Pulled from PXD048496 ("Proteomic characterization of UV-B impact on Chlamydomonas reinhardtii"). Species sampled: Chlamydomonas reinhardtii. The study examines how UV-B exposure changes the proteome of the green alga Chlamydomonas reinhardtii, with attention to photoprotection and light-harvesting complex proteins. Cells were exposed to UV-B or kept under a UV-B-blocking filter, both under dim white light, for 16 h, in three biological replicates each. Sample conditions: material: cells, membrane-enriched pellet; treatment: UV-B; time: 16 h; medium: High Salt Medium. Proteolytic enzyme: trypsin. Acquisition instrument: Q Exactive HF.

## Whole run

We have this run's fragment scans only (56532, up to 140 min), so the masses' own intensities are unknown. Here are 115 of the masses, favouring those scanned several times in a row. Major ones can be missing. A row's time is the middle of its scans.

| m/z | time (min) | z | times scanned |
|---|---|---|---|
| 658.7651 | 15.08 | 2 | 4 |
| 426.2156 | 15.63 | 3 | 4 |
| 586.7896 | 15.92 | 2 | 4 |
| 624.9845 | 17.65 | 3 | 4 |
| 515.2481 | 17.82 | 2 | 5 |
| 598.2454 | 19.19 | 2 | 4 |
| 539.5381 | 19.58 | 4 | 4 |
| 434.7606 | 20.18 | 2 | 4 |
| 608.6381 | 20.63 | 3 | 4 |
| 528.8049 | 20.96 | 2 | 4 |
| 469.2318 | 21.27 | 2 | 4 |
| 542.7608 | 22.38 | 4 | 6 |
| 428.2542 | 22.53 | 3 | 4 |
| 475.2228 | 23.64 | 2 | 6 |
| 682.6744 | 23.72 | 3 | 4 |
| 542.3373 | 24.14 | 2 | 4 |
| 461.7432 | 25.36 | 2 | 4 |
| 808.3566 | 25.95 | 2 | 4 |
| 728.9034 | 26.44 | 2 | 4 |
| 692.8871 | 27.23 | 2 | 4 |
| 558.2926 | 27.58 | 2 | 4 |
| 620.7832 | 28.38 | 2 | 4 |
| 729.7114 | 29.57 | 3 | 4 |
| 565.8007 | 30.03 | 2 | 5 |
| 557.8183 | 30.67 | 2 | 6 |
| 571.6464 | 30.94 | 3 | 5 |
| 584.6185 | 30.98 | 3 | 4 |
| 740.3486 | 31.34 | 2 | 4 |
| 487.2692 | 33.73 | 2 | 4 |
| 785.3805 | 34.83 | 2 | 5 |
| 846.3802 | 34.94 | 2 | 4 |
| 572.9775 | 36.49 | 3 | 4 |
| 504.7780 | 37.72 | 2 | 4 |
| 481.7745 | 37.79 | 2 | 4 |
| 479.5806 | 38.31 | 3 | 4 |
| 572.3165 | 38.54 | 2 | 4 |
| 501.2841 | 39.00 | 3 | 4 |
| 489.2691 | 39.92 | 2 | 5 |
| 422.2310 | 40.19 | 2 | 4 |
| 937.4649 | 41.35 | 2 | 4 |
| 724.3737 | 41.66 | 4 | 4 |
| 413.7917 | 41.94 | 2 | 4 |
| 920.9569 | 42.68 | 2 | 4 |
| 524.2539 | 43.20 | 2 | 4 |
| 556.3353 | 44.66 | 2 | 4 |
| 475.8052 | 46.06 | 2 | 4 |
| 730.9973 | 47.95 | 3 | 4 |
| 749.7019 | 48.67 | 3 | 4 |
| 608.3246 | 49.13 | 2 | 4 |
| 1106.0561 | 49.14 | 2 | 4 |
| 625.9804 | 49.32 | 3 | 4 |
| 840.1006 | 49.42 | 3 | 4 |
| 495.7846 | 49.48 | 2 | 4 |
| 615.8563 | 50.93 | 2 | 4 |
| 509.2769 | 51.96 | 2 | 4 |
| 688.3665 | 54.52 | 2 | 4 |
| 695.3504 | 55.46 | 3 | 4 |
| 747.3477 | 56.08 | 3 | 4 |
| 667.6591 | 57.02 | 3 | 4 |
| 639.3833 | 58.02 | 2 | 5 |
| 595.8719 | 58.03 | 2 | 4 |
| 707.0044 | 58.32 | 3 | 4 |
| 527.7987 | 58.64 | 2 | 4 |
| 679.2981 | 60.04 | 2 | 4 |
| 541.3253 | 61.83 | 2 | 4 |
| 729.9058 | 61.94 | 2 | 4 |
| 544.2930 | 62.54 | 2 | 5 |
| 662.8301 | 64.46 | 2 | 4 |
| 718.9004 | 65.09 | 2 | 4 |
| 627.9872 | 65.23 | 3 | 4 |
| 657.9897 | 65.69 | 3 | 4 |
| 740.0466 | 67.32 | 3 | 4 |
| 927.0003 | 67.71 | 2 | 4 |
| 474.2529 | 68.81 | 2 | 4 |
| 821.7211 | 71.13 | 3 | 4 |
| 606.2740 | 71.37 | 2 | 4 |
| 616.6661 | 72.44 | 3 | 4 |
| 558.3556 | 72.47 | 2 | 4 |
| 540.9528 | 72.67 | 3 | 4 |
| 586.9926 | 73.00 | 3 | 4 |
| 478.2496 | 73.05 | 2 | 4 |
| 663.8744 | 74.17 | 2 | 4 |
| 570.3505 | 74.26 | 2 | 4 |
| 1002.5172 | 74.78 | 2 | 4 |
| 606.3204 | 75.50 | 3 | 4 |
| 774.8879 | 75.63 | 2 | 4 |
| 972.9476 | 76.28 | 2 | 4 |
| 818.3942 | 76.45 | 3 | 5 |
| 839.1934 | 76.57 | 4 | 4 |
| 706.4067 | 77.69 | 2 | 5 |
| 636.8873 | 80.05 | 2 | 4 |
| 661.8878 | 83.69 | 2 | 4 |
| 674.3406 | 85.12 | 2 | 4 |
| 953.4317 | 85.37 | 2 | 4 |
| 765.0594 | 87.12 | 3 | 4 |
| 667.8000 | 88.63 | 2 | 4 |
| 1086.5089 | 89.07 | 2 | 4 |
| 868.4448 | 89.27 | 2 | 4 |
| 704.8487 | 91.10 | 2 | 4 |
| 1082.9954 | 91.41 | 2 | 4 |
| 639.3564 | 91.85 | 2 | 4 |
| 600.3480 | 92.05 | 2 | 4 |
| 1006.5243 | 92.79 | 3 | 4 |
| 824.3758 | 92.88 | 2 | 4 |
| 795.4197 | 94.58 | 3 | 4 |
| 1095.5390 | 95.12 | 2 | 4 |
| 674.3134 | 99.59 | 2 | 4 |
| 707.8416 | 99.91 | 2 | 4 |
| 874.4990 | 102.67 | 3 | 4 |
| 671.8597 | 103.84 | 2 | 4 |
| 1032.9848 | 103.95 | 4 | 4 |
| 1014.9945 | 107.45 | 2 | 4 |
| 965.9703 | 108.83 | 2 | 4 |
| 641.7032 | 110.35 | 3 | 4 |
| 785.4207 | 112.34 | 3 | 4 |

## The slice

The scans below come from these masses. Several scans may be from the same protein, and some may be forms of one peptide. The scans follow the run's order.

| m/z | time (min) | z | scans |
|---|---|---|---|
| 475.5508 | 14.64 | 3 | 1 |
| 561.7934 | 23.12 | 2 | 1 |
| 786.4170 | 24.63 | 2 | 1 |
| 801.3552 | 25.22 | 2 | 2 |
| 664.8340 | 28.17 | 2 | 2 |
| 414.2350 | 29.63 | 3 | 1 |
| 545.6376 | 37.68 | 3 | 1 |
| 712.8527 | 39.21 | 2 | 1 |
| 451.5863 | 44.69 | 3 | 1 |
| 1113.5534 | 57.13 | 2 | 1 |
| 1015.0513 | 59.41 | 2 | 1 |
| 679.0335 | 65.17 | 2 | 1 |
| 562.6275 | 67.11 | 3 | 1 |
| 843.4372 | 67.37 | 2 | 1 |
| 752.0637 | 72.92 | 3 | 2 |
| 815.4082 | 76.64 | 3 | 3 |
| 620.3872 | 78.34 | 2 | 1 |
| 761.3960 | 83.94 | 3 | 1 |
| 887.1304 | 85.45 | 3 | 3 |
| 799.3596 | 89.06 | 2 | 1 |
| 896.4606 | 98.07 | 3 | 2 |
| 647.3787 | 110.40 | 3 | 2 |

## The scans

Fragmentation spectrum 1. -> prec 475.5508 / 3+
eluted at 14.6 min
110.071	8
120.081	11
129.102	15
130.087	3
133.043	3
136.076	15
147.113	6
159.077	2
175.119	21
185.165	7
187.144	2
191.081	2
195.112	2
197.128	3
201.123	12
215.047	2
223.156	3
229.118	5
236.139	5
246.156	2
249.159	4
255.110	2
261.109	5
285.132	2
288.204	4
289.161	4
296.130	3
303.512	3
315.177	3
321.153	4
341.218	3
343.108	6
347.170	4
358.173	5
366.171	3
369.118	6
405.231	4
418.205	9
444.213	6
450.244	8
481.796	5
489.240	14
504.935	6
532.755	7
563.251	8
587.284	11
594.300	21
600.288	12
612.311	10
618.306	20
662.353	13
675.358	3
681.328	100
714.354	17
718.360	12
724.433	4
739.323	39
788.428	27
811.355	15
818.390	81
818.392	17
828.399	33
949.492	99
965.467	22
Peak assignments:
175.119  y1 +R
289.161  y2 +N
594.300  y5 +SAF
681.328  y6 +S
818.390  y7 +H
965.467  y8 +F
563.251  y9++ +C[Carbamidomethyl]
229.118  b2 +VE
201.123  a2
110.071  immonium H
120.081  immonium F
133.043  immonium C(cam)
Proposed peptide: VEAC[Carbamidomethyl]FHSSAFNR
Confidence in the match: high, 99%
Protein: Uncharacterized protein (CHLRE_17g734516v5, A8IW48)

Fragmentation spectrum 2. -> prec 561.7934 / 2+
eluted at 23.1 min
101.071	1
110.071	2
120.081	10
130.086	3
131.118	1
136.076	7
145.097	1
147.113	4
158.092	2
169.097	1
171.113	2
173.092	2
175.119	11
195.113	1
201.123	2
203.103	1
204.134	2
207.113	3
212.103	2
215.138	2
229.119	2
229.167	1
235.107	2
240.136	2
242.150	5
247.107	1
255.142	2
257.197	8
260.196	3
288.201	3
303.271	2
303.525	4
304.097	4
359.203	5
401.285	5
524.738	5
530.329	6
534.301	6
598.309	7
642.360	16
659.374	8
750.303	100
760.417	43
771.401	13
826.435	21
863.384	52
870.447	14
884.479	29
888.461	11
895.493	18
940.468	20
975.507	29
Peak assignments:
175.119  y1 +R
288.201  y2 +L
401.285  y3 +L
530.329  y4 +E
659.374  y5 +E
760.417  y6 +T
975.507  y8 +SQ
235.107  b2 +FS
158.092  y1-NH3
207.113  a2
101.071  immonium Q
120.081  immonium F
Proposed peptide: FSQTEELLR
Confidence in the match: high, 99%
Protein: Uncharacterized protein (CHLRE_03g146487v5, A8J2W2)

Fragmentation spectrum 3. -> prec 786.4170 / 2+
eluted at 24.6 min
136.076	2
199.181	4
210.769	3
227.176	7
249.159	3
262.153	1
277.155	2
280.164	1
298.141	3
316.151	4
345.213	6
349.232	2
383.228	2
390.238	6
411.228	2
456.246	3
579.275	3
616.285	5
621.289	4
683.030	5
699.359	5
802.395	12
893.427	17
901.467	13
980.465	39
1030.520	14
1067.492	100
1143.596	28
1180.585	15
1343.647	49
Peak assignments:
345.213  y3 +PTK
802.395  y7
901.467  y8 +V
1030.520  y9 +E
1143.596  y10 +L
316.151  b3 +VDT
456.246  y4-NH3
298.141  b3-H2O
411.228  b4-H2O
Proposed peptide: VDTILEVSQNQPTK
Confidence in the match: fairly high, 90%
Protein: Uncharacterized protein (CHLRE_03g146487v5, A8J2W2)

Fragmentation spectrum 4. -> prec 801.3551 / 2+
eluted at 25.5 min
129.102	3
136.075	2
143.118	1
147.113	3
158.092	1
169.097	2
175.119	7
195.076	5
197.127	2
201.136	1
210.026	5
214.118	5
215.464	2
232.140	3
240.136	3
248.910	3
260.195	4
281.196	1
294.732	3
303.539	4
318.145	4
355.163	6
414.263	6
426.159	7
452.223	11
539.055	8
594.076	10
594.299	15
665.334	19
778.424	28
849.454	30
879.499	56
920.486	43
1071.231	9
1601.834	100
Peak assignments:
175.119  y1 +R
232.140  y2 +G
452.223  y4 +GY
594.299  y6 +AA
665.334  y7 +A
778.424  y8 +L
849.454  y9 +A
920.486  y10 +A
158.092  y1-NH3
214.118  internal-AAA
136.075  immonium Y
Proposed peptide: SDNAM[Oxidation]M[Oxidation]AALAAAGYGR
Confidence in the match: high, 99%
Protein: 5-methyltetrahydropteroyltriglutamate--homocysteine S-methyltransferase (CHLRE_03g180750v5, A8JH37)

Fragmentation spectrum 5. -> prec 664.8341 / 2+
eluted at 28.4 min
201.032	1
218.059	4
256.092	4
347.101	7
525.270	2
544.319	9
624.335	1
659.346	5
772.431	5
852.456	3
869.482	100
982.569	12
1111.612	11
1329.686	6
Peak assignments:
544.319  y5
659.346  y6 +D
772.431  y7 +L
869.482  y8 +P
982.569  y9 +L
1111.612  y10 +E
218.059  b2 +GC[Carbamidomethyl]
347.101  b3 +E
852.456  y8-NH3
525.270  internal-PLDQA
624.335  internal-PLDQAV
Proposed peptide: GC[Carbamidomethyl]ELPLDQAVAR
Confidence in the match: high, 99%
Protein: 5-methyltetrahydropteroyltriglutamate--homocysteine S-methyltransferase (CHLRE_03g180750v5, A8JH37)

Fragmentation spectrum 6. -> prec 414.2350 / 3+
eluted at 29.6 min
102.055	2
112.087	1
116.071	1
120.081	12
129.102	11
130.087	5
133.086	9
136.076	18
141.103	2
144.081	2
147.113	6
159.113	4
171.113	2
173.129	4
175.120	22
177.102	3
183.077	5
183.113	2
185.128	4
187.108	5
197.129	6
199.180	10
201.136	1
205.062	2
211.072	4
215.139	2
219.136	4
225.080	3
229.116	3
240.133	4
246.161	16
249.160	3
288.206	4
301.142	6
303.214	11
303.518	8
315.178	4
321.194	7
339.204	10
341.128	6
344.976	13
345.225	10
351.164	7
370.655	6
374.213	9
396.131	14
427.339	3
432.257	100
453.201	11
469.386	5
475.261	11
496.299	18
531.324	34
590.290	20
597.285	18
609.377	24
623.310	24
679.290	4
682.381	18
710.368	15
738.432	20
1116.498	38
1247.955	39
Peak assignments:
175.120  y1 +R
345.225  y3 +VA
432.257  y4 +S
531.324  y5 +V
240.133  b2 +[Gln->pyro-Glu]-QK
339.204  b3 +V
597.285  b5 +EE
710.368  b6 +I
321.194  b3-H2O
682.381  a6
102.055  immonium E
112.087  immonium R-NH3
Proposed peptide: [Gln->pyro-Glu]-QKVEEIVSVAR
Confidence in the match: high, 99%
Protein: 5-methyltetrahydropteroyltriglutamate--homocysteine S-methyltransferase (CHLRE_03g180750v5, A8JH37)

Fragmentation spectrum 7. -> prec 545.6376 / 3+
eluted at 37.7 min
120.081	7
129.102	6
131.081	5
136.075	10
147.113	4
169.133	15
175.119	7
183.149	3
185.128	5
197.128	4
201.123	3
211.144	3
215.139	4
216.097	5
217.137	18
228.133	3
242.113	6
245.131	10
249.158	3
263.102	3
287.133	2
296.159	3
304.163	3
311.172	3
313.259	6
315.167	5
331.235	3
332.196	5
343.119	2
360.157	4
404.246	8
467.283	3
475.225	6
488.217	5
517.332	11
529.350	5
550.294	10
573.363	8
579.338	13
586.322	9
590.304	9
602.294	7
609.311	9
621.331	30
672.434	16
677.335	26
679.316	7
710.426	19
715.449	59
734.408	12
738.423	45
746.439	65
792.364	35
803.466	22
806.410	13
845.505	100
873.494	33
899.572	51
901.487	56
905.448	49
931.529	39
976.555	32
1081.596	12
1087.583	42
Peak assignments:
147.113  y1 +K
332.196  y3 +NA
550.294  y5 +FA
621.331  y6 +A
311.172  y6++
734.408  y7 +I
738.423  b8
901.487  b9 +Y
129.102  y1-H2O
201.123  y2-NH3
315.167  y3-NH3
710.426  a8
873.494  a9
120.081  immonium F
136.075  immonium Y
Proposed peptide: AAARPVTAYIAFANAK
Confidence in the match: fairly high, 90%
Protein: HMG box domain-containing protein (CHLRE_16g672300v5, A8J3F0)

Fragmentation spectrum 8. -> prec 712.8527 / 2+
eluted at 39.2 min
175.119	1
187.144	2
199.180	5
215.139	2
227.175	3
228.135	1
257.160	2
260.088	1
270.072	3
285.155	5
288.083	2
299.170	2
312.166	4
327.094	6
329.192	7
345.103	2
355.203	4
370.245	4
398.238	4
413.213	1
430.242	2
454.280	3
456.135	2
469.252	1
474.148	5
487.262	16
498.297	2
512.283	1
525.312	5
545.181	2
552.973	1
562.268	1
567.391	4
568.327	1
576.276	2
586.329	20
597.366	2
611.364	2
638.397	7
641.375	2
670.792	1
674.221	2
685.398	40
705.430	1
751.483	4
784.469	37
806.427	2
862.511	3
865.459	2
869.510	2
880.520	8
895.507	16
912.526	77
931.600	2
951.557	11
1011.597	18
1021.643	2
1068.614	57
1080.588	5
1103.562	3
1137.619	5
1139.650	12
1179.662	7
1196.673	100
Peak assignments:
355.203  y3 +AHK
454.280  y4 +V
525.312  y5 +A
638.397  y6 +L
751.483  y7 +L
880.520  y8 +E
951.557  y9 +A
1080.588  y10 +E
1137.619  y11 +G
288.083  b3 +[Formyl]-GDS
345.103  b4 +G
474.148  b5 +E
545.181  b6 +A
674.221  b7 +E
862.511  y8-H2O
270.072  b3-H2O
327.094  b4-H2O
456.135  b5-H2O
260.088  a3
Proposed peptide: [Formyl]-GDSGEAELLAVAHK
Confidence in the match: low, 40%
Protein: 5-methyltetrahydropteroyltriglutamate--homocysteine S-methyltransferase (CHLRE_03g180750v5, A8JH37), if the peptide is right

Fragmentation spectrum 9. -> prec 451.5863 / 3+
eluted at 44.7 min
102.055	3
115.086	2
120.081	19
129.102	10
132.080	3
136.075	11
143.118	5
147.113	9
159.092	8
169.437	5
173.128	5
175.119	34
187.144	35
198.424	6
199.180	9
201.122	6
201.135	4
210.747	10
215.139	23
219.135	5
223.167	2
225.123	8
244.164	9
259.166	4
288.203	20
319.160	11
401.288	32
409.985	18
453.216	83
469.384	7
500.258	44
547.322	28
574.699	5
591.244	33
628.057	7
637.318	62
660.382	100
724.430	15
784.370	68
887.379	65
Peak assignments:
175.119  y1 +R
500.258  y6
637.318  y7 +H
319.160  y7++
784.370  y8 +F
215.139  b2 +TL
187.144  a2
120.081  immonium F
Proposed peptide: TLLQLFHGGGGPR
Confidence in the match: fairly high, 90%
Protein: TOG domain-containing protein (CHLRE_04g217935v5, A0A2K3DTH4)

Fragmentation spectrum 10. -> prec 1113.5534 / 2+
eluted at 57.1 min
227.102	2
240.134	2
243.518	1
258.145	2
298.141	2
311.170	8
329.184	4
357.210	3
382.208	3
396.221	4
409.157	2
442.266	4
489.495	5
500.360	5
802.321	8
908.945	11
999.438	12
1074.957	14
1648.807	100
Peak assignments: -
Proposed peptide: none found

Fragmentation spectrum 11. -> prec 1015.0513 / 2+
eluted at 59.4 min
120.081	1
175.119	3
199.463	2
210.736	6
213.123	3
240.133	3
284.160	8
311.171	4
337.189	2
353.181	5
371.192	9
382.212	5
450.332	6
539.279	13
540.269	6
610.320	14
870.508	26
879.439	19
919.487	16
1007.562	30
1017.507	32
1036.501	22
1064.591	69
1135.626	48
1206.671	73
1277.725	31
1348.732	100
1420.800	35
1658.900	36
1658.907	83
Peak assignments:
175.119  y1 +R
870.508  y8
1007.562  y9 +H
1064.591  y10 +G
1135.626  y11 +A
1206.671  y12 +A
1277.725  y13 +A
1348.732  y14 +A
1658.907  y18
213.123  b2 +[Formyl]-LA
284.160  b3 +A
371.192  b4 +S
539.279  b6 +PA
610.320  b7 +A
353.181  b4-H2O
919.487  b21-NH3++
240.133  internal-PAA
311.171  internal-PAAA
Proposed peptide: [Formyl]-LAASPAAAAAAAGHGAVVQLQR
Confidence in the match: fairly high, 85%
Protein: 5-methyltetrahydropteroyltriglutamate--homocysteine S-methyltransferase (CHLRE_03g180750v5, A8JH37)

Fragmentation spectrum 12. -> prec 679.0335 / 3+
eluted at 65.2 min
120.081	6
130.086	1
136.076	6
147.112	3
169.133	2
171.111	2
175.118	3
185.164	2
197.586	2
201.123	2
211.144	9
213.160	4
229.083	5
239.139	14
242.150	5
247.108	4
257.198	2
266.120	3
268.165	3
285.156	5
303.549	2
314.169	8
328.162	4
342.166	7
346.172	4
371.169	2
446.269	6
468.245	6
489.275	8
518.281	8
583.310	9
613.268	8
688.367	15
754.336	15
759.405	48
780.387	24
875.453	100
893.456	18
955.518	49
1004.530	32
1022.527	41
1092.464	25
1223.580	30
Peak assignments:
147.112  y1 +K
688.367  y8
759.405  y9 +A
955.518  y11 +PV
229.083  b2 +[Formyl]-AE
342.166  b3 +L
583.310  b5 +QL
130.086  y1-NH3
314.169  a3
242.150  internal-LAG
268.165  internal-VAP
285.156  internal-VAGG
Proposed peptide: [Formyl]-AELQLAGGAAVAPVAGGVEAAGK
Confidence in the match: very low, 35%
Protein: 5-methyltetrahydropteroyltriglutamate--homocysteine S-methyltransferase (CHLRE_03g180750v5, A8JH37), if the peptide is right

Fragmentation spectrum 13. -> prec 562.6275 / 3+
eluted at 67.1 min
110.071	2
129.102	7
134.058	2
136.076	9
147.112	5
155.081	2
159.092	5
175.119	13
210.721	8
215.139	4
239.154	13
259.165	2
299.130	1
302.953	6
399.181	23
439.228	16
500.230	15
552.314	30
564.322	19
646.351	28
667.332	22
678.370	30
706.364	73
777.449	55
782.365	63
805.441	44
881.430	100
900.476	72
Peak assignments:
175.119  y1 +R
439.228  y3 +TY
552.314  y4 +I
667.332  y5 +D
782.365  y6 +D
881.430  y7 +V
399.181  b3 +C[Pyro-carbamidomethyl]VR
706.364  b6 +PPL
805.441  b7 +V
678.370  a6
215.139  internal-IT
136.076  immonium Y
Proposed peptide: C[Pyro-carbamidomethyl]VRPPLVVDDITYR
Confidence in the match: medium, 70%
Protein: 5-methyltetrahydropteroyltriglutamate--homocysteine S-methyltransferase (CHLRE_03g180750v5, A8JH37), if the peptide is right

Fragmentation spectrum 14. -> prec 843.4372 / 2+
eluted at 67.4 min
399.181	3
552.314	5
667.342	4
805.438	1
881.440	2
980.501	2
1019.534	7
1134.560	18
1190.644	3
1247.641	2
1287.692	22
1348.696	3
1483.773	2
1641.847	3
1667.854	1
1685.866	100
Peak assignments:
552.314  y4
667.342  y5 +D
881.440  y7 +VD
980.501  y8 +V
1190.644  y10 +PL
1287.692  y11 +P
399.181  b3 +C[Pyro-carbamidomethyl]VR
805.438  b7
1019.534  b9 +VD
1134.560  b10 +D
1247.641  b11 +I
1348.696  b12 +T
1685.866  precursor
Proposed peptide: C[Pyro-carbamidomethyl]VRPPLVVDDITYR
Confidence in the match: medium, 70%
Protein: 5-methyltetrahydropteroyltriglutamate--homocysteine S-methyltransferase (CHLRE_03g180750v5, A8JH37), if the peptide is right

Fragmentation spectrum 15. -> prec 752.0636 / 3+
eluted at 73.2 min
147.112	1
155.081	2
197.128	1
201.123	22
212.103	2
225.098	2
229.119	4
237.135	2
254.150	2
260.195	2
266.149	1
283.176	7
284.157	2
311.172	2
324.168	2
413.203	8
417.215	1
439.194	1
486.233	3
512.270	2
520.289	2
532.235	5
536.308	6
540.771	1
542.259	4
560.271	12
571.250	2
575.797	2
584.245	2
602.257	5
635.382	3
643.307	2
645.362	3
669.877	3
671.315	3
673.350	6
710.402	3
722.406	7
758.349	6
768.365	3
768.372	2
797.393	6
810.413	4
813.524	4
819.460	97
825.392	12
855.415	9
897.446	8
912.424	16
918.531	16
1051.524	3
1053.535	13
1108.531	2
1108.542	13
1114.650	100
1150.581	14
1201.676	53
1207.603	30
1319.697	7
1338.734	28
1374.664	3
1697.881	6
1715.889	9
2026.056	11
Peak assignments:
147.112  y1 +K
260.195  y2 +I
536.308  y4 +EF
635.382  y5 +V
722.406  y6 +S
819.460  y7 +P
918.531  y8 +V
1114.650  y10 +PV
1201.676  y11 +S
1338.734  y12 +H
669.877  y12++
1715.889  y15 +YDV
2026.056  y19
229.119  b2 +DI
810.413  b16++
710.402  y13-H2O++
1697.881  y15-H2O
201.123  a2
155.081  internal-GP
197.128  internal-PV
212.103  internal-GPG
225.098  internal-HS
237.135  internal-VH
254.150  internal-PGV
311.172  internal-GPGV
324.168  internal-VHS
413.203  internal-PSVE
417.215  internal-PGVY
439.194  internal-DVHS
560.271  internal-PSVEF
673.350  internal-PSVEFI
Proposed peptide: DIGPGVYDVHSPVVPSVEFIK
Confidence in the match: high, 99%
Protein: 5-methyltetrahydropteroyltriglutamate--homocysteine S-methyltransferase (CHLRE_03g180750v5, A8JH37)

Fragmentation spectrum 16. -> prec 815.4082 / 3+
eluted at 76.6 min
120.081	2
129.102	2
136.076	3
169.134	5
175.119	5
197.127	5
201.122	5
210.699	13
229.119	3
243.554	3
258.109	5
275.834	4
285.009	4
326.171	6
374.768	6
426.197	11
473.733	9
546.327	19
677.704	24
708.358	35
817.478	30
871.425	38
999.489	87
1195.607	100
Peak assignments:
175.119  y1 +R
708.358  y6
871.425  y7 +Y
999.489  y8 +Q
1195.607  y10 +PV
229.119  b2 +DL
326.171  b3 +P
201.122  a2
169.134  internal-PV-CO
197.127  internal-PV
258.109  internal-AGE
426.197  internal-PAGEA
120.081  immonium F
136.076  immonium Y
Proposed peptide: DLPVPAGEAAAADAPVQYSADFIR
Confidence in the match: fairly high, 90%
Protein: Major facilitator superfamily (MFS) profile domain-containing protein (CHLRE_16g688850v5, A0A2K3CU49)

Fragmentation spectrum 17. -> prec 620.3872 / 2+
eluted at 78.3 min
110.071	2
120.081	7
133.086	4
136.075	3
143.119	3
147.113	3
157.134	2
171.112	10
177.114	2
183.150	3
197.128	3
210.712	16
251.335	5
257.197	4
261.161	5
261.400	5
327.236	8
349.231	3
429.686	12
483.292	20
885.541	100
Peak assignments:
147.113  y1 +K
885.541  y9
171.112  b2 +VA
143.119  a2
Proposed peptide: VAALPSLLAGLSK
Confidence in the match: very low, 30%
Protein: TOG domain-containing protein (CHLRE_04g217935v5, A0A2K3DTH4), if the peptide is right

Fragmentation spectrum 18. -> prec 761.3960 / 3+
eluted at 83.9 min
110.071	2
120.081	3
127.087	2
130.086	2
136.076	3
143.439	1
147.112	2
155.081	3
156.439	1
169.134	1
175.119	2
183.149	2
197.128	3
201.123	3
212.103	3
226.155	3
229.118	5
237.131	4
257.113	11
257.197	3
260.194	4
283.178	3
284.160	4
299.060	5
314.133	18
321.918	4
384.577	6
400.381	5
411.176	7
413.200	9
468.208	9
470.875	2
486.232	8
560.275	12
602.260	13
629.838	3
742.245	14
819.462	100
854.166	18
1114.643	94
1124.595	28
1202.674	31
Peak assignments:
147.112  y1 +K
260.194  y2 +I
819.462  y7
1114.643  y10 +PVV
257.113  b2 +[Formyl]-DI
314.133  b3 +G
468.208  b5 +PG
130.086  y1-NH3
229.118  a2
127.087  internal-GP-CO
155.081  internal-GP
169.134  internal-PV-CO
197.128  internal-PV
212.103  internal-GPG
237.131  internal-VH
284.160  internal-SPV
413.200  internal-PSVE
110.071  immonium H
120.081  immonium F
136.076  immonium Y
Proposed peptide: [Formyl]-DIGPGVYDVHSPVVPSVEFIK
Confidence in the match: low, 40%
Protein: 5-methyltetrahydropteroyltriglutamate--homocysteine S-methyltransferase (CHLRE_03g180750v5, A8JH37), if the peptide is right

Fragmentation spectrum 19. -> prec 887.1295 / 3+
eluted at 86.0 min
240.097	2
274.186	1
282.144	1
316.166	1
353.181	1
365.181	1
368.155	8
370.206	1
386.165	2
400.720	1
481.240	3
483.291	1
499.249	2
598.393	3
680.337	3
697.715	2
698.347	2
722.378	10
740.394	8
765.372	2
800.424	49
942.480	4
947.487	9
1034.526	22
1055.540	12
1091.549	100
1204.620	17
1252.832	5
Peak assignments:
274.186  y2 +VR
800.424  y7
400.720  y7++
947.487  y8 +F
1034.526  y9 +S
1091.549  y10 +G
1204.620  y11 +I
386.165  b3 +EQQ
499.249  b4 +L
740.394  b6 +QL
1055.540  b9 +PAF
240.097  b2-H2O
368.155  b3-H2O
481.240  b4-H2O
722.378  b6-H2O
316.166  internal-PAF
370.206  internal-QQL
483.291  internal-QLQL
Proposed peptide: EQQLQLPAFPTTTIGSFPQTAEVR
Confidence in the match: fairly high, 90%
Protein: 5-methyltetrahydropteroyltriglutamate--homocysteine S-methyltransferase (CHLRE_03g180750v5, A8JH37)

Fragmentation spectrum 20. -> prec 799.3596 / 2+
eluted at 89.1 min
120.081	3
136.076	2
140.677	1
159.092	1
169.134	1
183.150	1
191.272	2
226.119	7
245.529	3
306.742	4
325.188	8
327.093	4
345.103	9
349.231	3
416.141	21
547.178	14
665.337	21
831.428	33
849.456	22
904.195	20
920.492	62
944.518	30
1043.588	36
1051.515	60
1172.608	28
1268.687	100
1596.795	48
Peak assignments:
665.337  y7
849.456  y9 +AL
920.492  y10 +A
1051.515  y11 +M
345.103  b3 +[Formyl]-SDN
416.141  b4 +A
547.178  b5 +M
327.093  b3-H2O
136.076  immonium Y
Proposed peptide: [Formyl]-SDNAMMAALAAAGYGR
Confidence in the match: very low, 35%
Protein: 5-methyltetrahydropteroyltriglutamate--homocysteine S-methyltransferase (CHLRE_03g180750v5, A8JH37), if the peptide is right

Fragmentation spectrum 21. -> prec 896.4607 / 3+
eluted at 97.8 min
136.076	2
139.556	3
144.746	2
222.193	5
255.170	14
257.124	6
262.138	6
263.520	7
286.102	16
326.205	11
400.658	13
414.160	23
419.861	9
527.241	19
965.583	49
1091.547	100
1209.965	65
Peak assignments:
1091.547  y10
286.102  b2 +[Formyl]-EQ
414.160  b3 +Q
527.241  b4 +L
257.124  internal-QQ
Proposed peptide: [Formyl]-EQQLQLPAFPTTTIGSFPQTAEVR
Confidence in the match: low, 40%
Protein: 5-methyltetrahydropteroyltriglutamate--homocysteine S-methyltransferase (CHLRE_03g180750v5, A8JH37), if the peptide is right

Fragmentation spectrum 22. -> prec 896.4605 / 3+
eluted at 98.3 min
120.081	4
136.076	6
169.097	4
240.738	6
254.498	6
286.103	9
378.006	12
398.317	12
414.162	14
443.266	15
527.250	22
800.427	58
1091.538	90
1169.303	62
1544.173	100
Peak assignments:
800.427  y7
1091.538  y10 +GSF
286.103  b2 +[Formyl]-EQ
414.162  b3 +Q
527.250  b4 +L
169.097  internal-PA
120.081  immonium F
Proposed peptide: [Formyl]-EQQLQLPAFPTTTIGSFPQTAEVR
Confidence in the match: low, 40%
Protein: 5-methyltetrahydropteroyltriglutamate--homocysteine S-methyltransferase (CHLRE_03g180750v5, A8JH37), if the peptide is right

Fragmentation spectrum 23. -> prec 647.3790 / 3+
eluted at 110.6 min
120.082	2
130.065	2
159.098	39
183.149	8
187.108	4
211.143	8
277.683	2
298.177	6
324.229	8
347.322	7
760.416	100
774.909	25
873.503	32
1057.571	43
Peak assignments: -
Proposed peptide: unknown

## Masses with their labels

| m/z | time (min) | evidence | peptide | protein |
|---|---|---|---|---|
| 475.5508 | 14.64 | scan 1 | VEAC[Carbamidomethyl]FHSSAFNR | Uncharacterized protein (A8IW48) |
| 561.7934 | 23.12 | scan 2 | FSQTEELLR | Uncharacterized protein (A8J2W2) |
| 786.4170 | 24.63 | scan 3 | VDTILEVSQNQPTK | Uncharacterized protein (A8J2W2) |
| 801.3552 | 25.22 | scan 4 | SDNAM[Oxidation]M[Oxidation]AALAAAGYGR | 5-methyltetrahydropteroyltriglutamate--homocysteine S-methyltransferase (A8JH37) |
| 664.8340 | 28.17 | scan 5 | GC[Carbamidomethyl]ELPLDQAVAR | 5-methyltetrahydropteroyltriglutamate--homocysteine S-methyltransferase (A8JH37) |
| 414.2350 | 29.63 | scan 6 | [Gln->pyro-Glu]-QKVEEIVSVAR | 5-methyltetrahydropteroyltriglutamate--homocysteine S-methyltransferase (A8JH37) |
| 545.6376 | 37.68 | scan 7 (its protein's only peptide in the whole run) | AAARPVTAYIAFANAK | HMG box domain-containing protein (A8J3F0) (rests on one peptide) |
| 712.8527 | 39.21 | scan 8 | [Formyl]-GDSGEAELLAVAHK (only a guess) | 5-methyltetrahydropteroyltriglutamate--homocysteine S-methyltransferase (A8JH37), if the peptide is right |
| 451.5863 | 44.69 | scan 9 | TLLQLFHGGGGPR | TOG domain-containing protein (A0A2K3DTH4) |
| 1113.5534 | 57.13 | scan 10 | unknown | - |
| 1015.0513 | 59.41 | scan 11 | [Formyl]-LAASPAAAAAAAGHGAVVQLQR | 5-methyltetrahydropteroyltriglutamate--homocysteine S-methyltransferase (A8JH37) |
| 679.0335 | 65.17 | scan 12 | [Formyl]-AELQLAGGAAVAPVAGGVEAAGK (only a guess) | 5-methyltetrahydropteroyltriglutamate--homocysteine S-methyltransferase (A8JH37), if the peptide is right |
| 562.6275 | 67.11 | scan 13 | C[Pyro-carbamidomethyl]VRPPLVVDDITYR (uncertain) | 5-methyltetrahydropteroyltriglutamate--homocysteine S-methyltransferase (A8JH37), if the peptide is right |
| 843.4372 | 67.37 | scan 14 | C[Pyro-carbamidomethyl]VRPPLVVDDITYR (uncertain) | 5-methyltetrahydropteroyltriglutamate--homocysteine S-methyltransferase (A8JH37), if the peptide is right |
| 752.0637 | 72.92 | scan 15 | DIGPGVYDVHSPVVPSVEFIK | 5-methyltetrahydropteroyltriglutamate--homocysteine S-methyltransferase (A8JH37) |
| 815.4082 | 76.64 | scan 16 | DLPVPAGEAAAADAPVQYSADFIR | Major facilitator superfamily (MFS) profile domain-containing protein (A0A2K3CU49) |
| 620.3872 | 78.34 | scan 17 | VAALPSLLAGLSK (only a guess) | TOG domain-containing protein (A0A2K3DTH4), if the peptide is right |
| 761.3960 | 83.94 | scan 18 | [Formyl]-DIGPGVYDVHSPVVPSVEFIK (only a guess) | 5-methyltetrahydropteroyltriglutamate--homocysteine S-methyltransferase (A8JH37), if the peptide is right |
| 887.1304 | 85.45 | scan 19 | EQQLQLPAFPTTTIGSFPQTAEVR | 5-methyltetrahydropteroyltriglutamate--homocysteine S-methyltransferase (A8JH37) |
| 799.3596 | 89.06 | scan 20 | [Formyl]-SDNAMMAALAAAGYGR (only a guess) | 5-methyltetrahydropteroyltriglutamate--homocysteine S-methyltransferase (A8JH37), if the peptide is right |
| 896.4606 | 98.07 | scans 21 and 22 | [Formyl]-EQQLQLPAFPTTTIGSFPQTAEVR (only a guess) | 5-methyltetrahydropteroyltriglutamate--homocysteine S-methyltransferase (A8JH37), if the peptide is right |
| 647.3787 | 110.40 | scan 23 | unknown | - |

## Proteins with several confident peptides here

- Scans 2 and 3: 2 peptides of Uncharacterized protein (CHLRE_03g146487v5, A8J2W2). These scans cover residues 54-67 and 104-112 of its 1075 residues.
- Scans 4, 5, 6, 11, 15 and 19: 6 peptides of 5-methyltetrahydropteroyltriglutamate--homocysteine S-methyltransferase (CHLRE_03g180750v5, A8JH37). These scans cover residues 175-186, 375-407, 437-460 and 688-724 of its 815 residues. Scans 8, 12, 13, 14, 18, 20, 21 and 22 may belong here too.